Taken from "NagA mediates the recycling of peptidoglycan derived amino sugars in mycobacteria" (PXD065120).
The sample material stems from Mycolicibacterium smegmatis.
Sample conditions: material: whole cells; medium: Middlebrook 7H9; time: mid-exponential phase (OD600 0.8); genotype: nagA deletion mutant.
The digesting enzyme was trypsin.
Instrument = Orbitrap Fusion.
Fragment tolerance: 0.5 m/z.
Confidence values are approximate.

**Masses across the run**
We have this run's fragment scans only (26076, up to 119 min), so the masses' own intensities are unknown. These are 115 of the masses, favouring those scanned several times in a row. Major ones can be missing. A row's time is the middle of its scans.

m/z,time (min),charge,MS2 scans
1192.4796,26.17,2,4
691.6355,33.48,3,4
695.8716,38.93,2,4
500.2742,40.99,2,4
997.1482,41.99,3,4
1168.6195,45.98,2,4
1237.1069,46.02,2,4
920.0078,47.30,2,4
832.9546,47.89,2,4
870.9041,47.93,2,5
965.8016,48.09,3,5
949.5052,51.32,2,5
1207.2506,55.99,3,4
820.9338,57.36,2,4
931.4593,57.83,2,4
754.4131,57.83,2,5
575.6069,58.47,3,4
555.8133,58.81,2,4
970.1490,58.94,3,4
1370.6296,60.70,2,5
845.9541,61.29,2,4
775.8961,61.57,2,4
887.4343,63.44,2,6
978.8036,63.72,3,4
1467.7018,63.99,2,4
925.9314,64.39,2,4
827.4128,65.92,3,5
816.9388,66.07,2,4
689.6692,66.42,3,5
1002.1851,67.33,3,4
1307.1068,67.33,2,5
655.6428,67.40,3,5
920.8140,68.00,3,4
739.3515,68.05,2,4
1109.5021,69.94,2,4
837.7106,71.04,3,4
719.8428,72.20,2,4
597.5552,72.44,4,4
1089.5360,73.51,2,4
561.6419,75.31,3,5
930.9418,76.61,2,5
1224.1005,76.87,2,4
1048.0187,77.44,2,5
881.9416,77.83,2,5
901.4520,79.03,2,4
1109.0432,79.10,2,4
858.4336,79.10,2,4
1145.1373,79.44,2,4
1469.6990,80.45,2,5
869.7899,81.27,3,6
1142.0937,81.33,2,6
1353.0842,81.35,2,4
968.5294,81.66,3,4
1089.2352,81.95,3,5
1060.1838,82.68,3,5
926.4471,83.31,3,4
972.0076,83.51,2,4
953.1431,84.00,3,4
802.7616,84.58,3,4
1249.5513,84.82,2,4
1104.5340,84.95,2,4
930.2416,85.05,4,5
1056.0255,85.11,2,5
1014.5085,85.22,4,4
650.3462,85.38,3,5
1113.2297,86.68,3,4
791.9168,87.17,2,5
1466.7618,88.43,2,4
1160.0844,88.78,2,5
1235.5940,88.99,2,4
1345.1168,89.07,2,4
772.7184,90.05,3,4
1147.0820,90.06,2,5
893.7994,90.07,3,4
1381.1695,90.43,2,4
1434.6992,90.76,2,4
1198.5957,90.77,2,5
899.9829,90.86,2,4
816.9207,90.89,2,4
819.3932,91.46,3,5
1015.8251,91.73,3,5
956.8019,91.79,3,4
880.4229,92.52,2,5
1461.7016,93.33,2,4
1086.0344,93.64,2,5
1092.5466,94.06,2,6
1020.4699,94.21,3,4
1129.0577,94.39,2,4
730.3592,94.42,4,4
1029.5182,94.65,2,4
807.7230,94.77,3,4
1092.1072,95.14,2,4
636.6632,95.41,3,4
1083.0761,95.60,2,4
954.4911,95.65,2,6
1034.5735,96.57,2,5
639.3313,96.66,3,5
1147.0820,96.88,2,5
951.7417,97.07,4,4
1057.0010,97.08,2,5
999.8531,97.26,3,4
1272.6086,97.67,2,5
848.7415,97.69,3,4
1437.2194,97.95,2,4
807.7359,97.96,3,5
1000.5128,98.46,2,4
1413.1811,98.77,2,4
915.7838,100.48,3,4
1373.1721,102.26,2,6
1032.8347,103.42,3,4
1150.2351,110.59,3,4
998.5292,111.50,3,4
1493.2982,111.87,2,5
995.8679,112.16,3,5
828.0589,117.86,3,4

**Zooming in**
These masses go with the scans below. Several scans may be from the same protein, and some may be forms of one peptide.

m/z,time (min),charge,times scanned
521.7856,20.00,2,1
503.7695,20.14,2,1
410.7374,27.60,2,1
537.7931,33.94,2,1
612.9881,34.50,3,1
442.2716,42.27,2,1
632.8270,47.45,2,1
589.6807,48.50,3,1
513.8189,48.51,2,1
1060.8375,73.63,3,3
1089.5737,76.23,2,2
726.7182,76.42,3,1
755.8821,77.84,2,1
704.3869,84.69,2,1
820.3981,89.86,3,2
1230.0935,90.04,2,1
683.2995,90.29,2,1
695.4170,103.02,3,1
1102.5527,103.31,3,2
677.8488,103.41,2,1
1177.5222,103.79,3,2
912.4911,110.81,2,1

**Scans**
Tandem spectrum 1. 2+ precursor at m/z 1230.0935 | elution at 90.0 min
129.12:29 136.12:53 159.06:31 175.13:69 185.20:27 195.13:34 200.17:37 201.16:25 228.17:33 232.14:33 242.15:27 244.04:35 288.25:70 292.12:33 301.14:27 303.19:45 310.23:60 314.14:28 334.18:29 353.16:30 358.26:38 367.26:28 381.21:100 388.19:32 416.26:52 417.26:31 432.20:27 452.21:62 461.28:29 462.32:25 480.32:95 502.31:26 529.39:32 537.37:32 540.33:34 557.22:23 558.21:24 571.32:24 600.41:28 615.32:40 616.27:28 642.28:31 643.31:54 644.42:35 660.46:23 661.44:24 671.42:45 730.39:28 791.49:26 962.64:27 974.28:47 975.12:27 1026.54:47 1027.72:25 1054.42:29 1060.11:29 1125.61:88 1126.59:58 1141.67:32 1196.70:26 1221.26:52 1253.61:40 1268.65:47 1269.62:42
Peptide matches:
- HGDAVYSEDGSTVDQQVAALLAGR | 99%
Fragment annotation: y1 +R at 175.13, y2 +G at 232.14, y3 +A at 303.19, y4 +L at 416.26, y5 +L at 529.39, y6 +A at 600.41, y7 +A at 671.42, y10 +QQV at 1026.54, y11 +D at 1141.67, b2 +HG at 195.13, b3 +D at 310.23, b4 +A at 381.21, b5 +V at 480.32, b6 +Y at 643.31, b7 +S at 730.39, b9 +ED at 974.28, b3-H2O at 292.12, a4 at 353.16, a5 at 452.21, a6 at 615.32, precursor-H2O²⁺ at 1221.26, Imm-Y at 136.12, b9 isotope at 975.12, y10 isotope at 1027.72

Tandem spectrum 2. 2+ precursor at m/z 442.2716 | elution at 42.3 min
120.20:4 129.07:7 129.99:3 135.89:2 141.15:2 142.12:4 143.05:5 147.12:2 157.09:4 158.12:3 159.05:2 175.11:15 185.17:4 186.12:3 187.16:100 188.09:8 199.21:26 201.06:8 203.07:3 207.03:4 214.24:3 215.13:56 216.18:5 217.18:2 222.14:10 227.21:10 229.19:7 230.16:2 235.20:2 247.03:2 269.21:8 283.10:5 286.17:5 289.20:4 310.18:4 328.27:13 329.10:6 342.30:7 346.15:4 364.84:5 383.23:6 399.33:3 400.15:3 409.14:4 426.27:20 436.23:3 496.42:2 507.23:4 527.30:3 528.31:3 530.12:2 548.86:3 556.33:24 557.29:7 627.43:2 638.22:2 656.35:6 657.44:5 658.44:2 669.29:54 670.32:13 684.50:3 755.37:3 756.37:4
Peptide matches:
- TLLLPGNR | 99%
Fragment annotation: y1 +R at 175.11, y2 +N at 289.20, y3 +G at 346.15, y4²⁺ +P at 222.14, y5 +L at 556.33, y6 +L at 669.29, b2 +TL at 215.13, b3 +L at 328.27, y1-H2O at 157.09, y4-NH3 at 426.27, b3-H2O at 310.18, a2 at 187.16, y5 isotope at 557.29, y6 isotope at 670.32

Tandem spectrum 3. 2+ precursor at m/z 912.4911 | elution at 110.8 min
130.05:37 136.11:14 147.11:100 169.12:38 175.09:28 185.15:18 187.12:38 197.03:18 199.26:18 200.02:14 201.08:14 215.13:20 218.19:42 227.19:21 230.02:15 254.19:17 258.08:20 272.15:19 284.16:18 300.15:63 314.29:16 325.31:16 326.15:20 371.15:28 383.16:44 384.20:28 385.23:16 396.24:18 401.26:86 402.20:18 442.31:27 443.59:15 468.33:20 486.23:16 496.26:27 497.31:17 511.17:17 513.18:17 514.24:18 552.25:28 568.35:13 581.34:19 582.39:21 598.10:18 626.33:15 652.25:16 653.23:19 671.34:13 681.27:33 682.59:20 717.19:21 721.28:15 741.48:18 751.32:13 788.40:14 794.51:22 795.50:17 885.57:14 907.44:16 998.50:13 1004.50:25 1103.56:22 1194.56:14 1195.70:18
Peptide matches:
- LGELTPALAAQEILDAAQ | 90%
Fragment annotation: y1 +Q at 147.11, y2 +A at 218.19, b3 +LGE at 300.15, b5 +LT at 514.24, b7 +PA at 682.59, b12 at 1194.56, y1-NH3 at 130.05, y7-H2O at 741.48, y12-H2O at 1195.70, b5-H2O at 496.26, a5 at 486.23, a3 or y3-NH3 at 272.15

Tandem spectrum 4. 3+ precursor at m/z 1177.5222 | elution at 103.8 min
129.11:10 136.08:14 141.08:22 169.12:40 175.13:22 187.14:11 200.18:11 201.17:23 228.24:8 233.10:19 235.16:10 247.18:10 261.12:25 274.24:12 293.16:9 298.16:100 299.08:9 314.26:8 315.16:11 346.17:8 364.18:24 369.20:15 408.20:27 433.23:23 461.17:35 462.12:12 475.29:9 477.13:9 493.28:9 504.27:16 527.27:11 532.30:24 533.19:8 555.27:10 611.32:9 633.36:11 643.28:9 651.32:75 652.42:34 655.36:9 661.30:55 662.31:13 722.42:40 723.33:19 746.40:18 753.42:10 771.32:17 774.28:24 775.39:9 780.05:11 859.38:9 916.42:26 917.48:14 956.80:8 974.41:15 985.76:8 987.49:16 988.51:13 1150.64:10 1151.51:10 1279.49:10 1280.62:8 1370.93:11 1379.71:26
Peptide matches: unknown

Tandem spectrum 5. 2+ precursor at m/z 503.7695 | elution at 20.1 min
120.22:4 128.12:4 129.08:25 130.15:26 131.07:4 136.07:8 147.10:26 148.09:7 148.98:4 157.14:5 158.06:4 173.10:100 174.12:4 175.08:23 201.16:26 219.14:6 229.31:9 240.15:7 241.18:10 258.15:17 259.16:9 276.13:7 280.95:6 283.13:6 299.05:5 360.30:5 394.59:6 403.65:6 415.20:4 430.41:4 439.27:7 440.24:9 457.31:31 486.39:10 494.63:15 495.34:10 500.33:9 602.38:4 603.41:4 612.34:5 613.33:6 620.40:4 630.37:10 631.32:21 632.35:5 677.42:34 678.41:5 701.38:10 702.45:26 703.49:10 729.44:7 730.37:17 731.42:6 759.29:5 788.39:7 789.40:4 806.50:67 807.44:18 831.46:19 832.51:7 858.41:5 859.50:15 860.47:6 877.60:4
Peptide matches:
- QFEIRGEK | 45%
Fragment annotation: y1 +K at 147.10, y5 at 602.38, y1-H2O at 129.08, y1-NH3 at 130.15, b4-H2O at 500.33, b2-H2O or y2-H2O at 258.15, precursor-H2O²⁺ at 494.63, Imm-F at 120.22

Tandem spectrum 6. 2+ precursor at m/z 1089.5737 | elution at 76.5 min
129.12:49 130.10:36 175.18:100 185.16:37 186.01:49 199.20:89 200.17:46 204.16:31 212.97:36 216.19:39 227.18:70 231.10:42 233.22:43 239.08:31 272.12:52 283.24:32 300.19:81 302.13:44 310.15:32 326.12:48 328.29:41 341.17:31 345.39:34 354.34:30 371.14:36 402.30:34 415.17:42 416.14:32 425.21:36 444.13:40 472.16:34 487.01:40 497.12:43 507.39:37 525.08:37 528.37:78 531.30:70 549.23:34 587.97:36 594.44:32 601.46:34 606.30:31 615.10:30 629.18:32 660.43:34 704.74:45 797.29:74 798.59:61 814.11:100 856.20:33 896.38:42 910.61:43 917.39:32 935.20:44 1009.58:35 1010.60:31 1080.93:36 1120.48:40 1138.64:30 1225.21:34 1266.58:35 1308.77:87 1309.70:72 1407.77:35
Peptide matches:
- IITEAQDVGLEVIHEENLR | 99%
Fragment annotation: y1 +R at 175.18, y3 +NL at 402.30, y4 +E at 531.30, y5 +E at 660.43, y6 +H at 797.29, y7 +I at 910.61, y8 +V at 1009.58, y9 +E at 1138.64, y11 +GL at 1308.77, y12 +V at 1407.77, b2 +II at 227.18, b3 +T at 328.29, b5 +EA at 528.37, a2 at 199.20, a3 at 300.19, precursor-H2O²⁺ at 1080.93, y11 isotope at 1309.70

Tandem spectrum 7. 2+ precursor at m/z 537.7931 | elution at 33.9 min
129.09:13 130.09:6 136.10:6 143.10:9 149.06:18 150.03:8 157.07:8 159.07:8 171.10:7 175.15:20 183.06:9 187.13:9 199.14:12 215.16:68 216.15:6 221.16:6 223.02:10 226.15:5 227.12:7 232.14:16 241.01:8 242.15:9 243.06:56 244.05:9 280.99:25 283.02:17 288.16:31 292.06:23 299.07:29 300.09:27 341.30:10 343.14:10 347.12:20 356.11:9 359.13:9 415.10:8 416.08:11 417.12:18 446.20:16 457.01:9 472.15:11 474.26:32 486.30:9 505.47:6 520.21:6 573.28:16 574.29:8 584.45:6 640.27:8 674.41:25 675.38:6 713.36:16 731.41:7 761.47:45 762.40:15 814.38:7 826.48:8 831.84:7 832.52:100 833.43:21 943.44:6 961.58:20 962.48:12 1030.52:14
Peptide matches:
- LEASTVGEIR | 99%
Fragment annotation: y1 +R at 175.15, y2 +I at 288.16, y3 +E at 417.12, y4 +G at 474.26, y5 +V at 573.28, y6 +T at 674.41, y7 +S at 761.47, y8 +A at 832.52, y9 +E at 961.58, b2 +LE at 243.06, y1-H2O at 157.07, y8-H2O at 814.38, y9-H2O at 943.44, b2-NH3 at 226.15, b7-H2O at 640.27, a2 at 215.16, y5 isotope at 574.29, y6 isotope at 675.38, y7 isotope at 762.40, y8 isotope at 833.43, y9 isotope at 962.48

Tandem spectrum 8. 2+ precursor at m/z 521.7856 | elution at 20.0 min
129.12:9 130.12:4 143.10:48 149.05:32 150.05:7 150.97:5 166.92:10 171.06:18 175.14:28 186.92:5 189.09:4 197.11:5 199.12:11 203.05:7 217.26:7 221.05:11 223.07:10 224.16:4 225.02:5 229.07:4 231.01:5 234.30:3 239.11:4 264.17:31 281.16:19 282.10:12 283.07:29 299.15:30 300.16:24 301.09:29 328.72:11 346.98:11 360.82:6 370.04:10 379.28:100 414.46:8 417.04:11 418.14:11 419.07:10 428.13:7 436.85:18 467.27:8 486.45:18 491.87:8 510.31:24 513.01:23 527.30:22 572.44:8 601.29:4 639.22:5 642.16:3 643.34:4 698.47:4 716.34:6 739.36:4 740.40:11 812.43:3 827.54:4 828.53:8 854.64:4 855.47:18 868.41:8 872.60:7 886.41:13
Peptide matches:
- AVDTEPVRR | 99%
Fragment annotation: y1 +R at 175.14, y4 +PVR at 527.30, y4²⁺ at 264.17, y5²⁺ +E at 328.72, y6²⁺ +T at 379.28, y7 +D at 872.60, y7²⁺ at 436.85, y8²⁺ +V at 486.45, b2 +AV at 171.06, b8 at 868.41, y4-NH3 at 510.31, y6-H2O at 739.36, y6-NH3 at 740.40, y7-NH3 at 855.47, a2 at 143.10, precursor-H2O²⁺ at 513.01

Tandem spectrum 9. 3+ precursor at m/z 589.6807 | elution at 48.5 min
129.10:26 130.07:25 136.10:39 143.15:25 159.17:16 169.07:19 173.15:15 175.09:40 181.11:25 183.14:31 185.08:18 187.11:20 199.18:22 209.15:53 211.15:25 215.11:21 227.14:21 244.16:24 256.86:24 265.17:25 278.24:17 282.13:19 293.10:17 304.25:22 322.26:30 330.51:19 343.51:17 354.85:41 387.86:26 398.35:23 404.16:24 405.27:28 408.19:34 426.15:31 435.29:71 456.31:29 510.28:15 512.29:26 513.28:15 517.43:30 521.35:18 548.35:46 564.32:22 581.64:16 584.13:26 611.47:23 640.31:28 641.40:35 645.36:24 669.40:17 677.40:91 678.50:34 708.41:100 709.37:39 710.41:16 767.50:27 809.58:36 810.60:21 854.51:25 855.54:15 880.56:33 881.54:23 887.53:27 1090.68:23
Peptide matches:
- HAILIEPLATPVHTVR | 99%
Fragment annotation: y1 +R at 175.09, y4 +HTV at 512.29, y4²⁺ at 256.86, y5 +V at 611.47, y6 +P at 708.41, y6²⁺ at 354.85, y7 +T at 809.58, y7²⁺ at 405.27, y8 +A at 880.56, y10 +PL at 1090.68, b2 +HA at 209.15, b3 +I at 322.26, b4 +L at 435.29, b5 +I at 548.35, b6 +E at 677.40, b7²⁺ +P at 387.86, b8 +L at 887.53, b3-H2O at 304.25, b10-H2O²⁺ at 521.35, a2 at 181.11, b6 isotope at 678.50, y6 isotope at 709.37, y7 isotope at 810.60, y8 isotope at 881.54

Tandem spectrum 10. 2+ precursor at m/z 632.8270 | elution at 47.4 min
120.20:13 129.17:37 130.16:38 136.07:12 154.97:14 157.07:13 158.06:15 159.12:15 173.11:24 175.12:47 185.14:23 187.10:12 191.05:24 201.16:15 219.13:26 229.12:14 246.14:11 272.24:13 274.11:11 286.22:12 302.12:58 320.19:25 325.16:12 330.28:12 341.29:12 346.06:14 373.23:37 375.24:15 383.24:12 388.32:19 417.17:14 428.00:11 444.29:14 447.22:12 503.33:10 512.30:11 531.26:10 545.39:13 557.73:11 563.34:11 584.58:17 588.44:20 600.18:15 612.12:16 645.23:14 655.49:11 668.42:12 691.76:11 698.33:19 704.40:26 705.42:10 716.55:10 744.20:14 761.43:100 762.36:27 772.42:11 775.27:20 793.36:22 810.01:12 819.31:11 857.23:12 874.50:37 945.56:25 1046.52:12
Peptide matches:
- AFTAIGC(cam)QGLAR | 99%
Fragment annotation: y1 +R at 175.12, y2 +A at 246.14, y6 at 704.40, y7 +G at 761.43, y8 +I at 874.50, y9 +A at 945.56, y10 +T at 1046.52, b2 +AF at 219.13, b3 +T at 320.19, y2-NH3 at 229.12, y3-H2O at 341.29, b2-H2O at 201.16, b3-H2O at 302.12, b4-H2O at 373.23, Imm-F at 120.20, y6 isotope at 705.42, y7 isotope at 762.36

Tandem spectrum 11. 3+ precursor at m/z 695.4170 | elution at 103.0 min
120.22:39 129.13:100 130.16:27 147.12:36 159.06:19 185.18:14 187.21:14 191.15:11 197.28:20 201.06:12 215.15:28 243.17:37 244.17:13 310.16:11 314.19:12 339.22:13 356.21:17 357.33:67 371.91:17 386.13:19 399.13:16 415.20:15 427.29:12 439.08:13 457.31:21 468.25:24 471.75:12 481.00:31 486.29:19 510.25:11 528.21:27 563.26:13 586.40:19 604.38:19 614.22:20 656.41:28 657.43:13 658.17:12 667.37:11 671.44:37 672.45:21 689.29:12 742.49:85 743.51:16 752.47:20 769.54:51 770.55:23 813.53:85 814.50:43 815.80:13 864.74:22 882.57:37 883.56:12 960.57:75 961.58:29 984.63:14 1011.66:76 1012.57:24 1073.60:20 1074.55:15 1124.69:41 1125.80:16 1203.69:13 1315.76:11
Peptide matches:
- KLTLAEILEIFAAGKEPLK | 99%
Fragment annotation: y1 +K at 147.12, y3 +PL at 357.33, y4 +E at 486.29, y6 +GK at 671.44, y7 +A at 742.49, y7²⁺ at 371.91, y8 +A at 813.53, y9 +F at 960.57, y9²⁺ at 481.00, y10 +I at 1073.60, y12 +LE at 1315.76, b6 at 656.41, b7 +I at 769.54, b8 +L at 882.57, b9 +E at 1011.66, b10 +I at 1124.69, b10²⁺ at 563.26, b16²⁺ at 864.74, y1-H2O at 129.13, y2-NH3 at 243.17, y3-H2O at 339.22, b7-NH3 at 752.47, Imm-F at 120.22, b6 isotope at 657.43, y6 isotope at 672.45, y7 isotope at 743.51, b7 isotope at 770.55, y8 isotope at 814.50, b8 isotope at 883.56, y9 isotope at 961.58, b9 isotope at 1012.57, y10 isotope at 1074.55, b10 isotope at 1125.80

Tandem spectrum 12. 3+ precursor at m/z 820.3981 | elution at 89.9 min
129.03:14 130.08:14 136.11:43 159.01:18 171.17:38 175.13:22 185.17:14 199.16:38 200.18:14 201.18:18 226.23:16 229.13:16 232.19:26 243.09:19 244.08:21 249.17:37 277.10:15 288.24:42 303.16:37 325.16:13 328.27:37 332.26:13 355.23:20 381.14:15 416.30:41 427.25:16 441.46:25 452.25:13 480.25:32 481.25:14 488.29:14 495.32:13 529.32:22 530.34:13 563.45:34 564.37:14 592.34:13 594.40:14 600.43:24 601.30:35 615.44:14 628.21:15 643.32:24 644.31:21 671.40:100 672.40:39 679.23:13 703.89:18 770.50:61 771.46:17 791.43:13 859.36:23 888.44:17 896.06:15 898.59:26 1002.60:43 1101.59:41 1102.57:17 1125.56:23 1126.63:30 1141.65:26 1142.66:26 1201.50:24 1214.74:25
The same neutral mass as scan 1, in a different charge state and at about the same time. Recurring here: scan 1's y1, y2, y3, y4, y5, y6, y7 and y11.
Peptide matches:
- HGDAVYSEDGSTVDQQVAALLAGR | 99%
Fragment annotation: y1 +R at 175.13, y2 +G at 232.19, y3 +A at 303.16, y4 +L at 416.30, y5 +L at 529.32, y6 +A at 600.43, y7 +A at 671.40, y8 +V at 770.50, y9 +Q at 898.59, y11 +DQ at 1141.65, b4 at 381.14, b5 +V at 480.25, b6 +Y at 643.32, b8 +SE at 859.36, b12-H2O at 1201.50, b12-H2O²⁺ at 601.30, a5 at 452.25, Imm-Y at 136.11, b5 isotope at 481.25, y7 isotope at 672.40, y8 isotope at 771.46

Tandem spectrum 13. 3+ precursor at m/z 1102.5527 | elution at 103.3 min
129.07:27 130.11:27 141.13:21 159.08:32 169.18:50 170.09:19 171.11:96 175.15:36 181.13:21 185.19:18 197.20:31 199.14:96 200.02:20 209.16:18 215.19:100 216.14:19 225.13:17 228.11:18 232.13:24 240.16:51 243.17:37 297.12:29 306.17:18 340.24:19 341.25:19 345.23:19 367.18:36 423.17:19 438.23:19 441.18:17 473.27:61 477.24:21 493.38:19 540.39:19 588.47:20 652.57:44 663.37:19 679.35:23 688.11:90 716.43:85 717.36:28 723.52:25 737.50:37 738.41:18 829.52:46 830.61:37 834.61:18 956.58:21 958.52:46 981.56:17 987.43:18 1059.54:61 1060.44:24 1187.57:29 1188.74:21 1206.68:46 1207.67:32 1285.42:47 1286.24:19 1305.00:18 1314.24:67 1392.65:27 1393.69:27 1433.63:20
Peptide matches:
- ELPTPAAGPVGITATHDDAVWFTEIGADQLGR | 99%
Fragment annotation: y1 +R at 175.15, y2 +G at 232.13, y3 +L at 345.23, y4 +Q at 473.27, y5 +D at 588.47, y7 +GA at 716.43, y8 +I at 829.52, y9 +E at 958.52, y10 +T at 1059.54, y11 +F at 1206.68, y12 +W at 1392.65, y22²⁺ at 1187.57, y24²⁺ +PV at 1285.42, y28²⁺ at 1433.63, b2 +EL at 243.17, b3 +P at 340.24, b4 +T at 441.18, b8 at 737.50, b9 +P at 834.61, b2-H2O at 225.13, b4-H2O at 423.17, a2 at 215.19, Imm-W at 159.08, y7 isotope at 717.36, b8 isotope at 738.41, y10 isotope at 1060.44, y11 isotope at 1207.67, y12 isotope at 1393.69

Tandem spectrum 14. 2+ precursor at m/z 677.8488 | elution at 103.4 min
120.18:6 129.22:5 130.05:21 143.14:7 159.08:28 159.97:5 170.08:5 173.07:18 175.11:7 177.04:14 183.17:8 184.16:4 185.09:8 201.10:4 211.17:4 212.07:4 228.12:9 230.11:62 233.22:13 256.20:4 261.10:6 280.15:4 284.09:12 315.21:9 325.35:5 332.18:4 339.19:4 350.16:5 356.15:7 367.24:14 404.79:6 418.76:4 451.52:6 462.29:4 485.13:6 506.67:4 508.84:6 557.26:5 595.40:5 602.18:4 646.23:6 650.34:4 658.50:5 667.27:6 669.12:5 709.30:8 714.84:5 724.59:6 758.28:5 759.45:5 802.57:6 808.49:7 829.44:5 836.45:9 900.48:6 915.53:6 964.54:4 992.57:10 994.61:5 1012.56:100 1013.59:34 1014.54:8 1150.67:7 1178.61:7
Peptide matches:
- DGGLPLRPWWSA | 99%
Fragment annotation: y2 +SA at 177.04, y5 +PWW at 646.23, y6 +R at 802.57, y7 +L at 915.53, y8 +P at 1012.56, b2 +DG at 173.07, b3 +G at 230.11, b7 at 709.30, b9 +PW at 992.57, b10 +W at 1178.61, y8-H2O at 994.61, b3-H2O at 212.07, a4 at 315.21, a9 at 964.54, a10 at 1150.67, Imm-W at 159.08, y8 isotope at 1013.59

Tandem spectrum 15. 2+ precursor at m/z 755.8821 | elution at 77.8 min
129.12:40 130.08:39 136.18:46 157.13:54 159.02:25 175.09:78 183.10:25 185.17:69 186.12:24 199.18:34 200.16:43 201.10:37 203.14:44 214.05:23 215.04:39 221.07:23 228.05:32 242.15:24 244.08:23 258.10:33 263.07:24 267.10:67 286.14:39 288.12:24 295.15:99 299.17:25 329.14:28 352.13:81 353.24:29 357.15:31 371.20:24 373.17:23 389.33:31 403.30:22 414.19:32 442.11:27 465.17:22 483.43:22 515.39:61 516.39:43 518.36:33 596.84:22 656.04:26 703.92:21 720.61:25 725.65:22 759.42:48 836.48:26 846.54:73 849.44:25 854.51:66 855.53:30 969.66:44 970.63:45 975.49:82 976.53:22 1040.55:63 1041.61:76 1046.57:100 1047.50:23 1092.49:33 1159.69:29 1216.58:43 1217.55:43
Peptide matches:
- M(ox)FGLAESGLAETLR | 99%
Fragment annotation: y1 +R at 175.09, y2 +L at 288.12, y3 +T at 389.33, y4 +E at 518.36, y7 +GLA at 759.42, y8 +S at 846.54, y9 +E at 975.49, y10 +A at 1046.57, y11 +L at 1159.69, y12 +G at 1216.58, b2 +M(ox)F at 295.15, b3 +G at 352.13, b4 +L at 465.17, y1-H2O at 157.13, a2 at 267.10, y3-H2O or y7-H2O²⁺ at 371.20, y9 isotope at 976.53, y10 isotope at 1047.50

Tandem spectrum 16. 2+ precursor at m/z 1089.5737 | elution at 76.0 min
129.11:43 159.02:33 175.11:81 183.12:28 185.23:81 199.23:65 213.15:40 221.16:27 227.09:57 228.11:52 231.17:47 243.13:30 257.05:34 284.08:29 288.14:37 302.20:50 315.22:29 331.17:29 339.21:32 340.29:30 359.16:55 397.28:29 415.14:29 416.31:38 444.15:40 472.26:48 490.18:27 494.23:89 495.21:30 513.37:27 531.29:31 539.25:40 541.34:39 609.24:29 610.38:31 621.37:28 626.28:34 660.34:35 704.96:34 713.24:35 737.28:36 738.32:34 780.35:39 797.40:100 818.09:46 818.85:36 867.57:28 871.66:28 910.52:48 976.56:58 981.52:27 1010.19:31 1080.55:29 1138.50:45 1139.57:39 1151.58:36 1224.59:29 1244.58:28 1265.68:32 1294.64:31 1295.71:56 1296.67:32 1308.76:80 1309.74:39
The same precursor as scan 6 and at about the same time. Shared peaks include that scan's b2, y1, y4, y5, y6, y7, y9 and y11.
Peptide matches:
- IITEAQDVGLEVIHEENLR | 99%
Fragment annotation: y1 +R at 175.11, y2 +L at 288.14, y4 +EN at 531.29, y5 +E at 660.34, y6 +H at 797.40, y7 +I at 910.52, y9 +EV at 1138.50, y10²⁺ +L at 626.28, y11 +G at 1308.76, y17²⁺ at 976.56, b2 +II at 227.09, y4-H2O at 513.37, a2 at 199.23, precursor-H2O²⁺ at 1080.55, y9 isotope at 1139.57, y11 isotope at 1309.74

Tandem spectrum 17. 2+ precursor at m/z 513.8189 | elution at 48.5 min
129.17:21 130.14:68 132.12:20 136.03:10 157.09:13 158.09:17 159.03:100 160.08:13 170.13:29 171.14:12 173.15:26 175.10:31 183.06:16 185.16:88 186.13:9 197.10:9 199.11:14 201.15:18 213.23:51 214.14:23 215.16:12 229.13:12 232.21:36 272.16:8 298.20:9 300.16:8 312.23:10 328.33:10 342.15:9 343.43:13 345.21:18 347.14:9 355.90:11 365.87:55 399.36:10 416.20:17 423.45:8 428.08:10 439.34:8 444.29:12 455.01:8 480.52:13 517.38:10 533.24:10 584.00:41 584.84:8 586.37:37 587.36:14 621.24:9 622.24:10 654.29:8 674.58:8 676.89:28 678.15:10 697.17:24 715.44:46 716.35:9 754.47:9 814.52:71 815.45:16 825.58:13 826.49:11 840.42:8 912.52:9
Peptide matches:
- VIVEAAVIGR | 99%
Fragment annotation: y1 +R at 175.10, y2 +G at 232.21, y3 +I at 345.21, y4 +V at 444.29, y6 +AA at 586.37, y7 +E at 715.44, y8 +V at 814.52, b2 +VI at 213.23, b3 +V at 312.23, y1-H2O at 157.09, y1-NH3 at 158.09, b4-H2O at 423.45, a2 at 185.16, y6 isotope at 587.36, y7 isotope at 716.35, y8 isotope at 815.45

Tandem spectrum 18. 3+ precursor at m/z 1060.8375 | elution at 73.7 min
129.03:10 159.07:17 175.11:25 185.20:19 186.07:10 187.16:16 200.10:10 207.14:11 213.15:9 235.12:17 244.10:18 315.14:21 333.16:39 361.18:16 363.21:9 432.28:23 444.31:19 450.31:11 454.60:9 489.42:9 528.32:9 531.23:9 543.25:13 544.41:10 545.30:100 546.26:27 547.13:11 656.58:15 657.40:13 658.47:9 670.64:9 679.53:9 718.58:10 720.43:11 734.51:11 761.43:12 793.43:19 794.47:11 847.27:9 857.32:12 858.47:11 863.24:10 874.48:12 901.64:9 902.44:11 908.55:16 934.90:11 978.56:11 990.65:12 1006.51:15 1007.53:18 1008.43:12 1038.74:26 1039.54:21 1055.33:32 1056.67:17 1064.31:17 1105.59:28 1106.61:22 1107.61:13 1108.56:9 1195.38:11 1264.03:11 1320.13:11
Peptide matches:
- DAGAEVLHGGVVPHQEGASSGGIFFTDPDGTR | 99%
Fragment annotation: y1 +R at 175.11, y3 +GT at 333.16, y5 +PD at 545.30, y7 +TD at 761.43, y8 +F at 908.55, y17²⁺ at 857.32, y20²⁺ +PHQ at 1038.74, y26²⁺ at 1320.13, b2 +DA at 187.16, b3 +G at 244.10, b4 +A at 315.14, b5 +E at 444.31, b6 +V at 543.25, b8 +LH at 793.43, b11 +GGV at 1006.51, b12 +V at 1105.59, b14²⁺ +PH at 670.64, b15²⁺ +Q at 734.51, b18²⁺ +EGA at 863.24, a2 at 159.07, y9²⁺ or y5-NH3 at 528.32, b21²⁺ or a11 at 978.56, y5 isotope at 546.26, b8 isotope at 794.47, b12 isotope at 1106.61

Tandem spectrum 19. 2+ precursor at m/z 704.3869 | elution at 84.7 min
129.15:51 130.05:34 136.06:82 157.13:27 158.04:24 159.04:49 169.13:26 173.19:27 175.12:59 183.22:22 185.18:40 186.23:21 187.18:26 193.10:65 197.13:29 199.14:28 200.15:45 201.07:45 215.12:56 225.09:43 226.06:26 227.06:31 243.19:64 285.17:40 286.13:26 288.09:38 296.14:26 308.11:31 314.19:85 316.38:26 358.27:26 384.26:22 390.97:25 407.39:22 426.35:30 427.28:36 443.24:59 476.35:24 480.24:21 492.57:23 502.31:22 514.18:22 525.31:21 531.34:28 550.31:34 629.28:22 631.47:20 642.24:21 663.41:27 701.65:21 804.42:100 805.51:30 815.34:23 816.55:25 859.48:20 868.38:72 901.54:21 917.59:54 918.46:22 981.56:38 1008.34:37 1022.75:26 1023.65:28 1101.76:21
Peptide matches:
- EIALIGNLM(ox)YVR | 90%
Fragment annotation: y1 +R at 175.12, y7 at 868.38, y8 +I at 981.56, b2 +EI at 243.19, b3 +A at 314.19, b4 +L at 427.28, y1-H2O at 157.13, b2-H2O at 225.09, b3-H2O at 296.14, a2 at 215.12, Imm-Y at 136.06

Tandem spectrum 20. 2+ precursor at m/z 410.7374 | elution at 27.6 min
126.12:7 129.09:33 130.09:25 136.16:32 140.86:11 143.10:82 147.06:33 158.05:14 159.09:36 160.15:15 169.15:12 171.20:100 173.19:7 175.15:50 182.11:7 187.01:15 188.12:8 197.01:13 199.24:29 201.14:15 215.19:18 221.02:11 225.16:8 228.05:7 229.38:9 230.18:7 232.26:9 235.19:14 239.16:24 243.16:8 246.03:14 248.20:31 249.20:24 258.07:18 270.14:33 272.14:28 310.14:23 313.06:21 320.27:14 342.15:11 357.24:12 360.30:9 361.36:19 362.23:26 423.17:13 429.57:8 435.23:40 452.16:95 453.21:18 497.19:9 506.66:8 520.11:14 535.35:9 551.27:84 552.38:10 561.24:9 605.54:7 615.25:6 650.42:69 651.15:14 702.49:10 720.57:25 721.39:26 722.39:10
Peptide matches:
- VAVVYGGR | 99%
Fragment annotation: y1 +R at 175.15, y2 +G at 232.26, y4 +YG at 452.16, y5 +V at 551.27, y6 +V at 650.42, y7 +A at 721.39, y7²⁺ at 361.36, b2 +VA at 171.20, b3 +V at 270.14, y1-NH3 at 158.05, y3-NH3 at 272.14, a2 at 143.10, Imm-Y at 136.16, y4 isotope at 453.21, y5 isotope at 552.38, y7 isotope at 722.39

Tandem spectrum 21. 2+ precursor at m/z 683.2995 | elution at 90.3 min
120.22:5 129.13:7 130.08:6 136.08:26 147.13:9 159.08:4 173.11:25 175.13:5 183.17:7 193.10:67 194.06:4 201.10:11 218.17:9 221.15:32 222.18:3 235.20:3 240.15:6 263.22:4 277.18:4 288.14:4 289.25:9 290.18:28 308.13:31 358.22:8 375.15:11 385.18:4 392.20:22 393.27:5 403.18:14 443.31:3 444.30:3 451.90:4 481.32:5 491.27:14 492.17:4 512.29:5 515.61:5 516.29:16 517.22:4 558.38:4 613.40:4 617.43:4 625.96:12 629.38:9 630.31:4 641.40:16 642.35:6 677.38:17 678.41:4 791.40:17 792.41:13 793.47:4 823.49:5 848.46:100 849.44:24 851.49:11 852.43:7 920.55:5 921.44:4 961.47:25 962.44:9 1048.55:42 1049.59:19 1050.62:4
Peptide matches:
- YLADQPDTDGDR | 30%
Fragment annotation: y1 +R at 175.13, y2 +D at 290.18, b2 +YL at 277.18

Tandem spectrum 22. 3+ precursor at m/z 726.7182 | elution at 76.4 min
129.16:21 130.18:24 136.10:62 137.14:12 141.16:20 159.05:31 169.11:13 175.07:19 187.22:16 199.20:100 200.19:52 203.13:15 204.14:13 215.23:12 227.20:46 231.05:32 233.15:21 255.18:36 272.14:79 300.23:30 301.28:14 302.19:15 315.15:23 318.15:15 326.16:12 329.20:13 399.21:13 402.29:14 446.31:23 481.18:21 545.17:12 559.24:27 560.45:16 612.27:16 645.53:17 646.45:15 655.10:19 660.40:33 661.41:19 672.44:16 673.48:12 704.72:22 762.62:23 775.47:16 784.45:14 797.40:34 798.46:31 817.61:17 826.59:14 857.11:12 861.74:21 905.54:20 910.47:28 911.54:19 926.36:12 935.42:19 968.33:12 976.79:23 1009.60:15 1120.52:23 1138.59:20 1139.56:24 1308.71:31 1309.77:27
The same neutral mass as scan 6, in a different charge state and at about the same time. The peaks in common include scan 6's y1, y3, y5, y6, y7, y8, y9 and y11.
Peptide matches:
- IITEAQDVGLEVIHEENLR | 99%
Fragment annotation: y1 +R at 175.07, y3 +NL at 402.29, y5 +EE at 660.40, y6 +H at 797.40, y6²⁺ at 399.21, y7 +I at 910.47, y8 +V at 1009.60, y9 +E at 1138.59, y11 +GL at 1308.71, y11²⁺ at 655.10, y12²⁺ +V at 704.72, y15²⁺ +AQD at 861.74, y16²⁺ +E at 926.36, y17²⁺ +T at 976.79, b2 +II at 227.20, a2 at 199.20, a3 at 300.23, y5 isotope at 661.41, y7 isotope at 911.54, y11 isotope at 1309.77

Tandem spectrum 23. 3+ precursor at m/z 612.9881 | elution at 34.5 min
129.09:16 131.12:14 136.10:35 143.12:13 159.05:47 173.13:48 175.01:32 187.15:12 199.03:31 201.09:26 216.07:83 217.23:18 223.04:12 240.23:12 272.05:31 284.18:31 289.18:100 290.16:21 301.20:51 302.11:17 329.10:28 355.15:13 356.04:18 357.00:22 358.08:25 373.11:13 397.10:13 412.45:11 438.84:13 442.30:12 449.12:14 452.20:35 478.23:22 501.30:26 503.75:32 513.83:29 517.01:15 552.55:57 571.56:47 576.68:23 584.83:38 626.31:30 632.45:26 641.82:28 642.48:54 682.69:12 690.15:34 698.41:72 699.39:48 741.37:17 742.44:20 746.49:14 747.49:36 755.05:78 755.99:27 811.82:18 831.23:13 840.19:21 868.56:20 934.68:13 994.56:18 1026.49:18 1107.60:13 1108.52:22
Peptide matches:
- TGGLLLNHC(cam)ITRPDNR | 99%
Fragment annotation: y1 +R at 175.01, y2 +N at 289.18, y4 +PD at 501.30, y9²⁺ at 584.83, y10²⁺ +N at 641.82, y11²⁺ +L at 698.41, y12²⁺ +L at 755.05, y12³⁺ at 503.75, y13²⁺ +L at 811.82, y14²⁺ +G at 840.19, y15²⁺ +G at 868.56, b2 +TG at 159.05, b3 +G at 216.07, b4 +L at 329.10, b5 +L at 442.30, y6-NH3 at 741.37, a2 at 131.12

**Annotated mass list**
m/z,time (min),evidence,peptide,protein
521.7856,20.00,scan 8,AVDTEPVRR,cinA
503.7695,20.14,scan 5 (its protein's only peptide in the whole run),QFEIRGEK (only a guess),"ABC transporter component B (I7G357), if the peptide is right (rests on one peptide)"
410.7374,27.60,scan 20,VAVVYGGR,ddl
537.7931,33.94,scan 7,LEASTVGEIR,ddl
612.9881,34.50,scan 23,TGGLLLNHC(cam)ITRPDNR,Cyclopropane fatty-acyl-phospholipid synthase (I7FML1)
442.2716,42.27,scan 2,TLLLPGNR,cinA
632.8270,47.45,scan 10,AFTAIGC(cam)QGLAR,ddl
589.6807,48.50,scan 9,HAILIEPLATPVHTVR,"Oxidoreductase, zinc-binding dehydrogenase family protein (A0QYB8)"
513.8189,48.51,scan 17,VIVEAAVIGR,ddl
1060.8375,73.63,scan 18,DAGAEVLHGGVVPHQEGASSGGIFFTDPDGTR,Lactoylglutathione lyase (I7GBJ6)
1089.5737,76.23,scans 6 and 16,IITEAQDVGLEVIHEENLR,Cyclopropane fatty-acyl-phospholipid synthase (I7FML1)
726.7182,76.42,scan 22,IITEAQDVGLEVIHEENLR,Cyclopropane fatty-acyl-phospholipid synthase (I7FML1)
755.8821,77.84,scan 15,M(ox)FGLAESGLAETLR,cinA
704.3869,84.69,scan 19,EIALIGNLM(ox)YVR,"Oxidoreductase, zinc-binding dehydrogenase family protein (A0QYB8)"
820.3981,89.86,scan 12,HGDAVYSEDGSTVDQQVAALLAGR,cinA
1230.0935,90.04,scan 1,HGDAVYSEDGSTVDQQVAALLAGR,cinA
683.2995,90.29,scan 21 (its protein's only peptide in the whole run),YLADQPDTDGDR (only a guess),"Secreted protein (I7F4Z8), if the peptide is right (rests on one peptide)"
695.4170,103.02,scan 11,KLTLAEILEIFAAGKEPLK,Cyclopropane fatty-acyl-phospholipid synthase (I7FML1)
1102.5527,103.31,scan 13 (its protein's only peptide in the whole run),ELPTPAAGPVGITATHDDAVWFTEIGADQLGR,vgb (rests on one peptide)
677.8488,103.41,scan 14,DGGLPLRPWWSA,Cyclopropane fatty-acyl-phospholipid synthase (I7FML1)
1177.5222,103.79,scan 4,no label,-
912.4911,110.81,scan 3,LGELTPALAAQEILDAAQ,LAO/AO transport system ATPase (I7FLE2)

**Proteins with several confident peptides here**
- Scans 1, 2, 8, 12 and 15: 4 peptides of CinA-like protein (cinA, A0QY28). These scans cover residues 177-185, 200-213, 261-284 and 396-403 of its 427 residues.
- Scans 6, 11, 14, 16, 22 and 23: 4 peptides of Cyclopropane fatty-acyl-phospholipid synthase (MSMEI_6119, I7FML1). These scans cover residues 15-33, 303-318, 343-361 and 426-437 of its 437 residues.
- Scans 7, 10, 17 and 20: 4 peptides of D-alanine--D-alanine ligase (ddl, A0QUZ7). These scans cover residues 13-20, 227-236, 250-259 and 305-316 of its 373 residues.
- Scans 9 and 19: 2 peptides of Oxidoreductase, zinc-binding dehydrogenase family protein (MSMEG_3603, A0QYB8). These scans cover residues 144-159 and 284-295 of its 348 residues.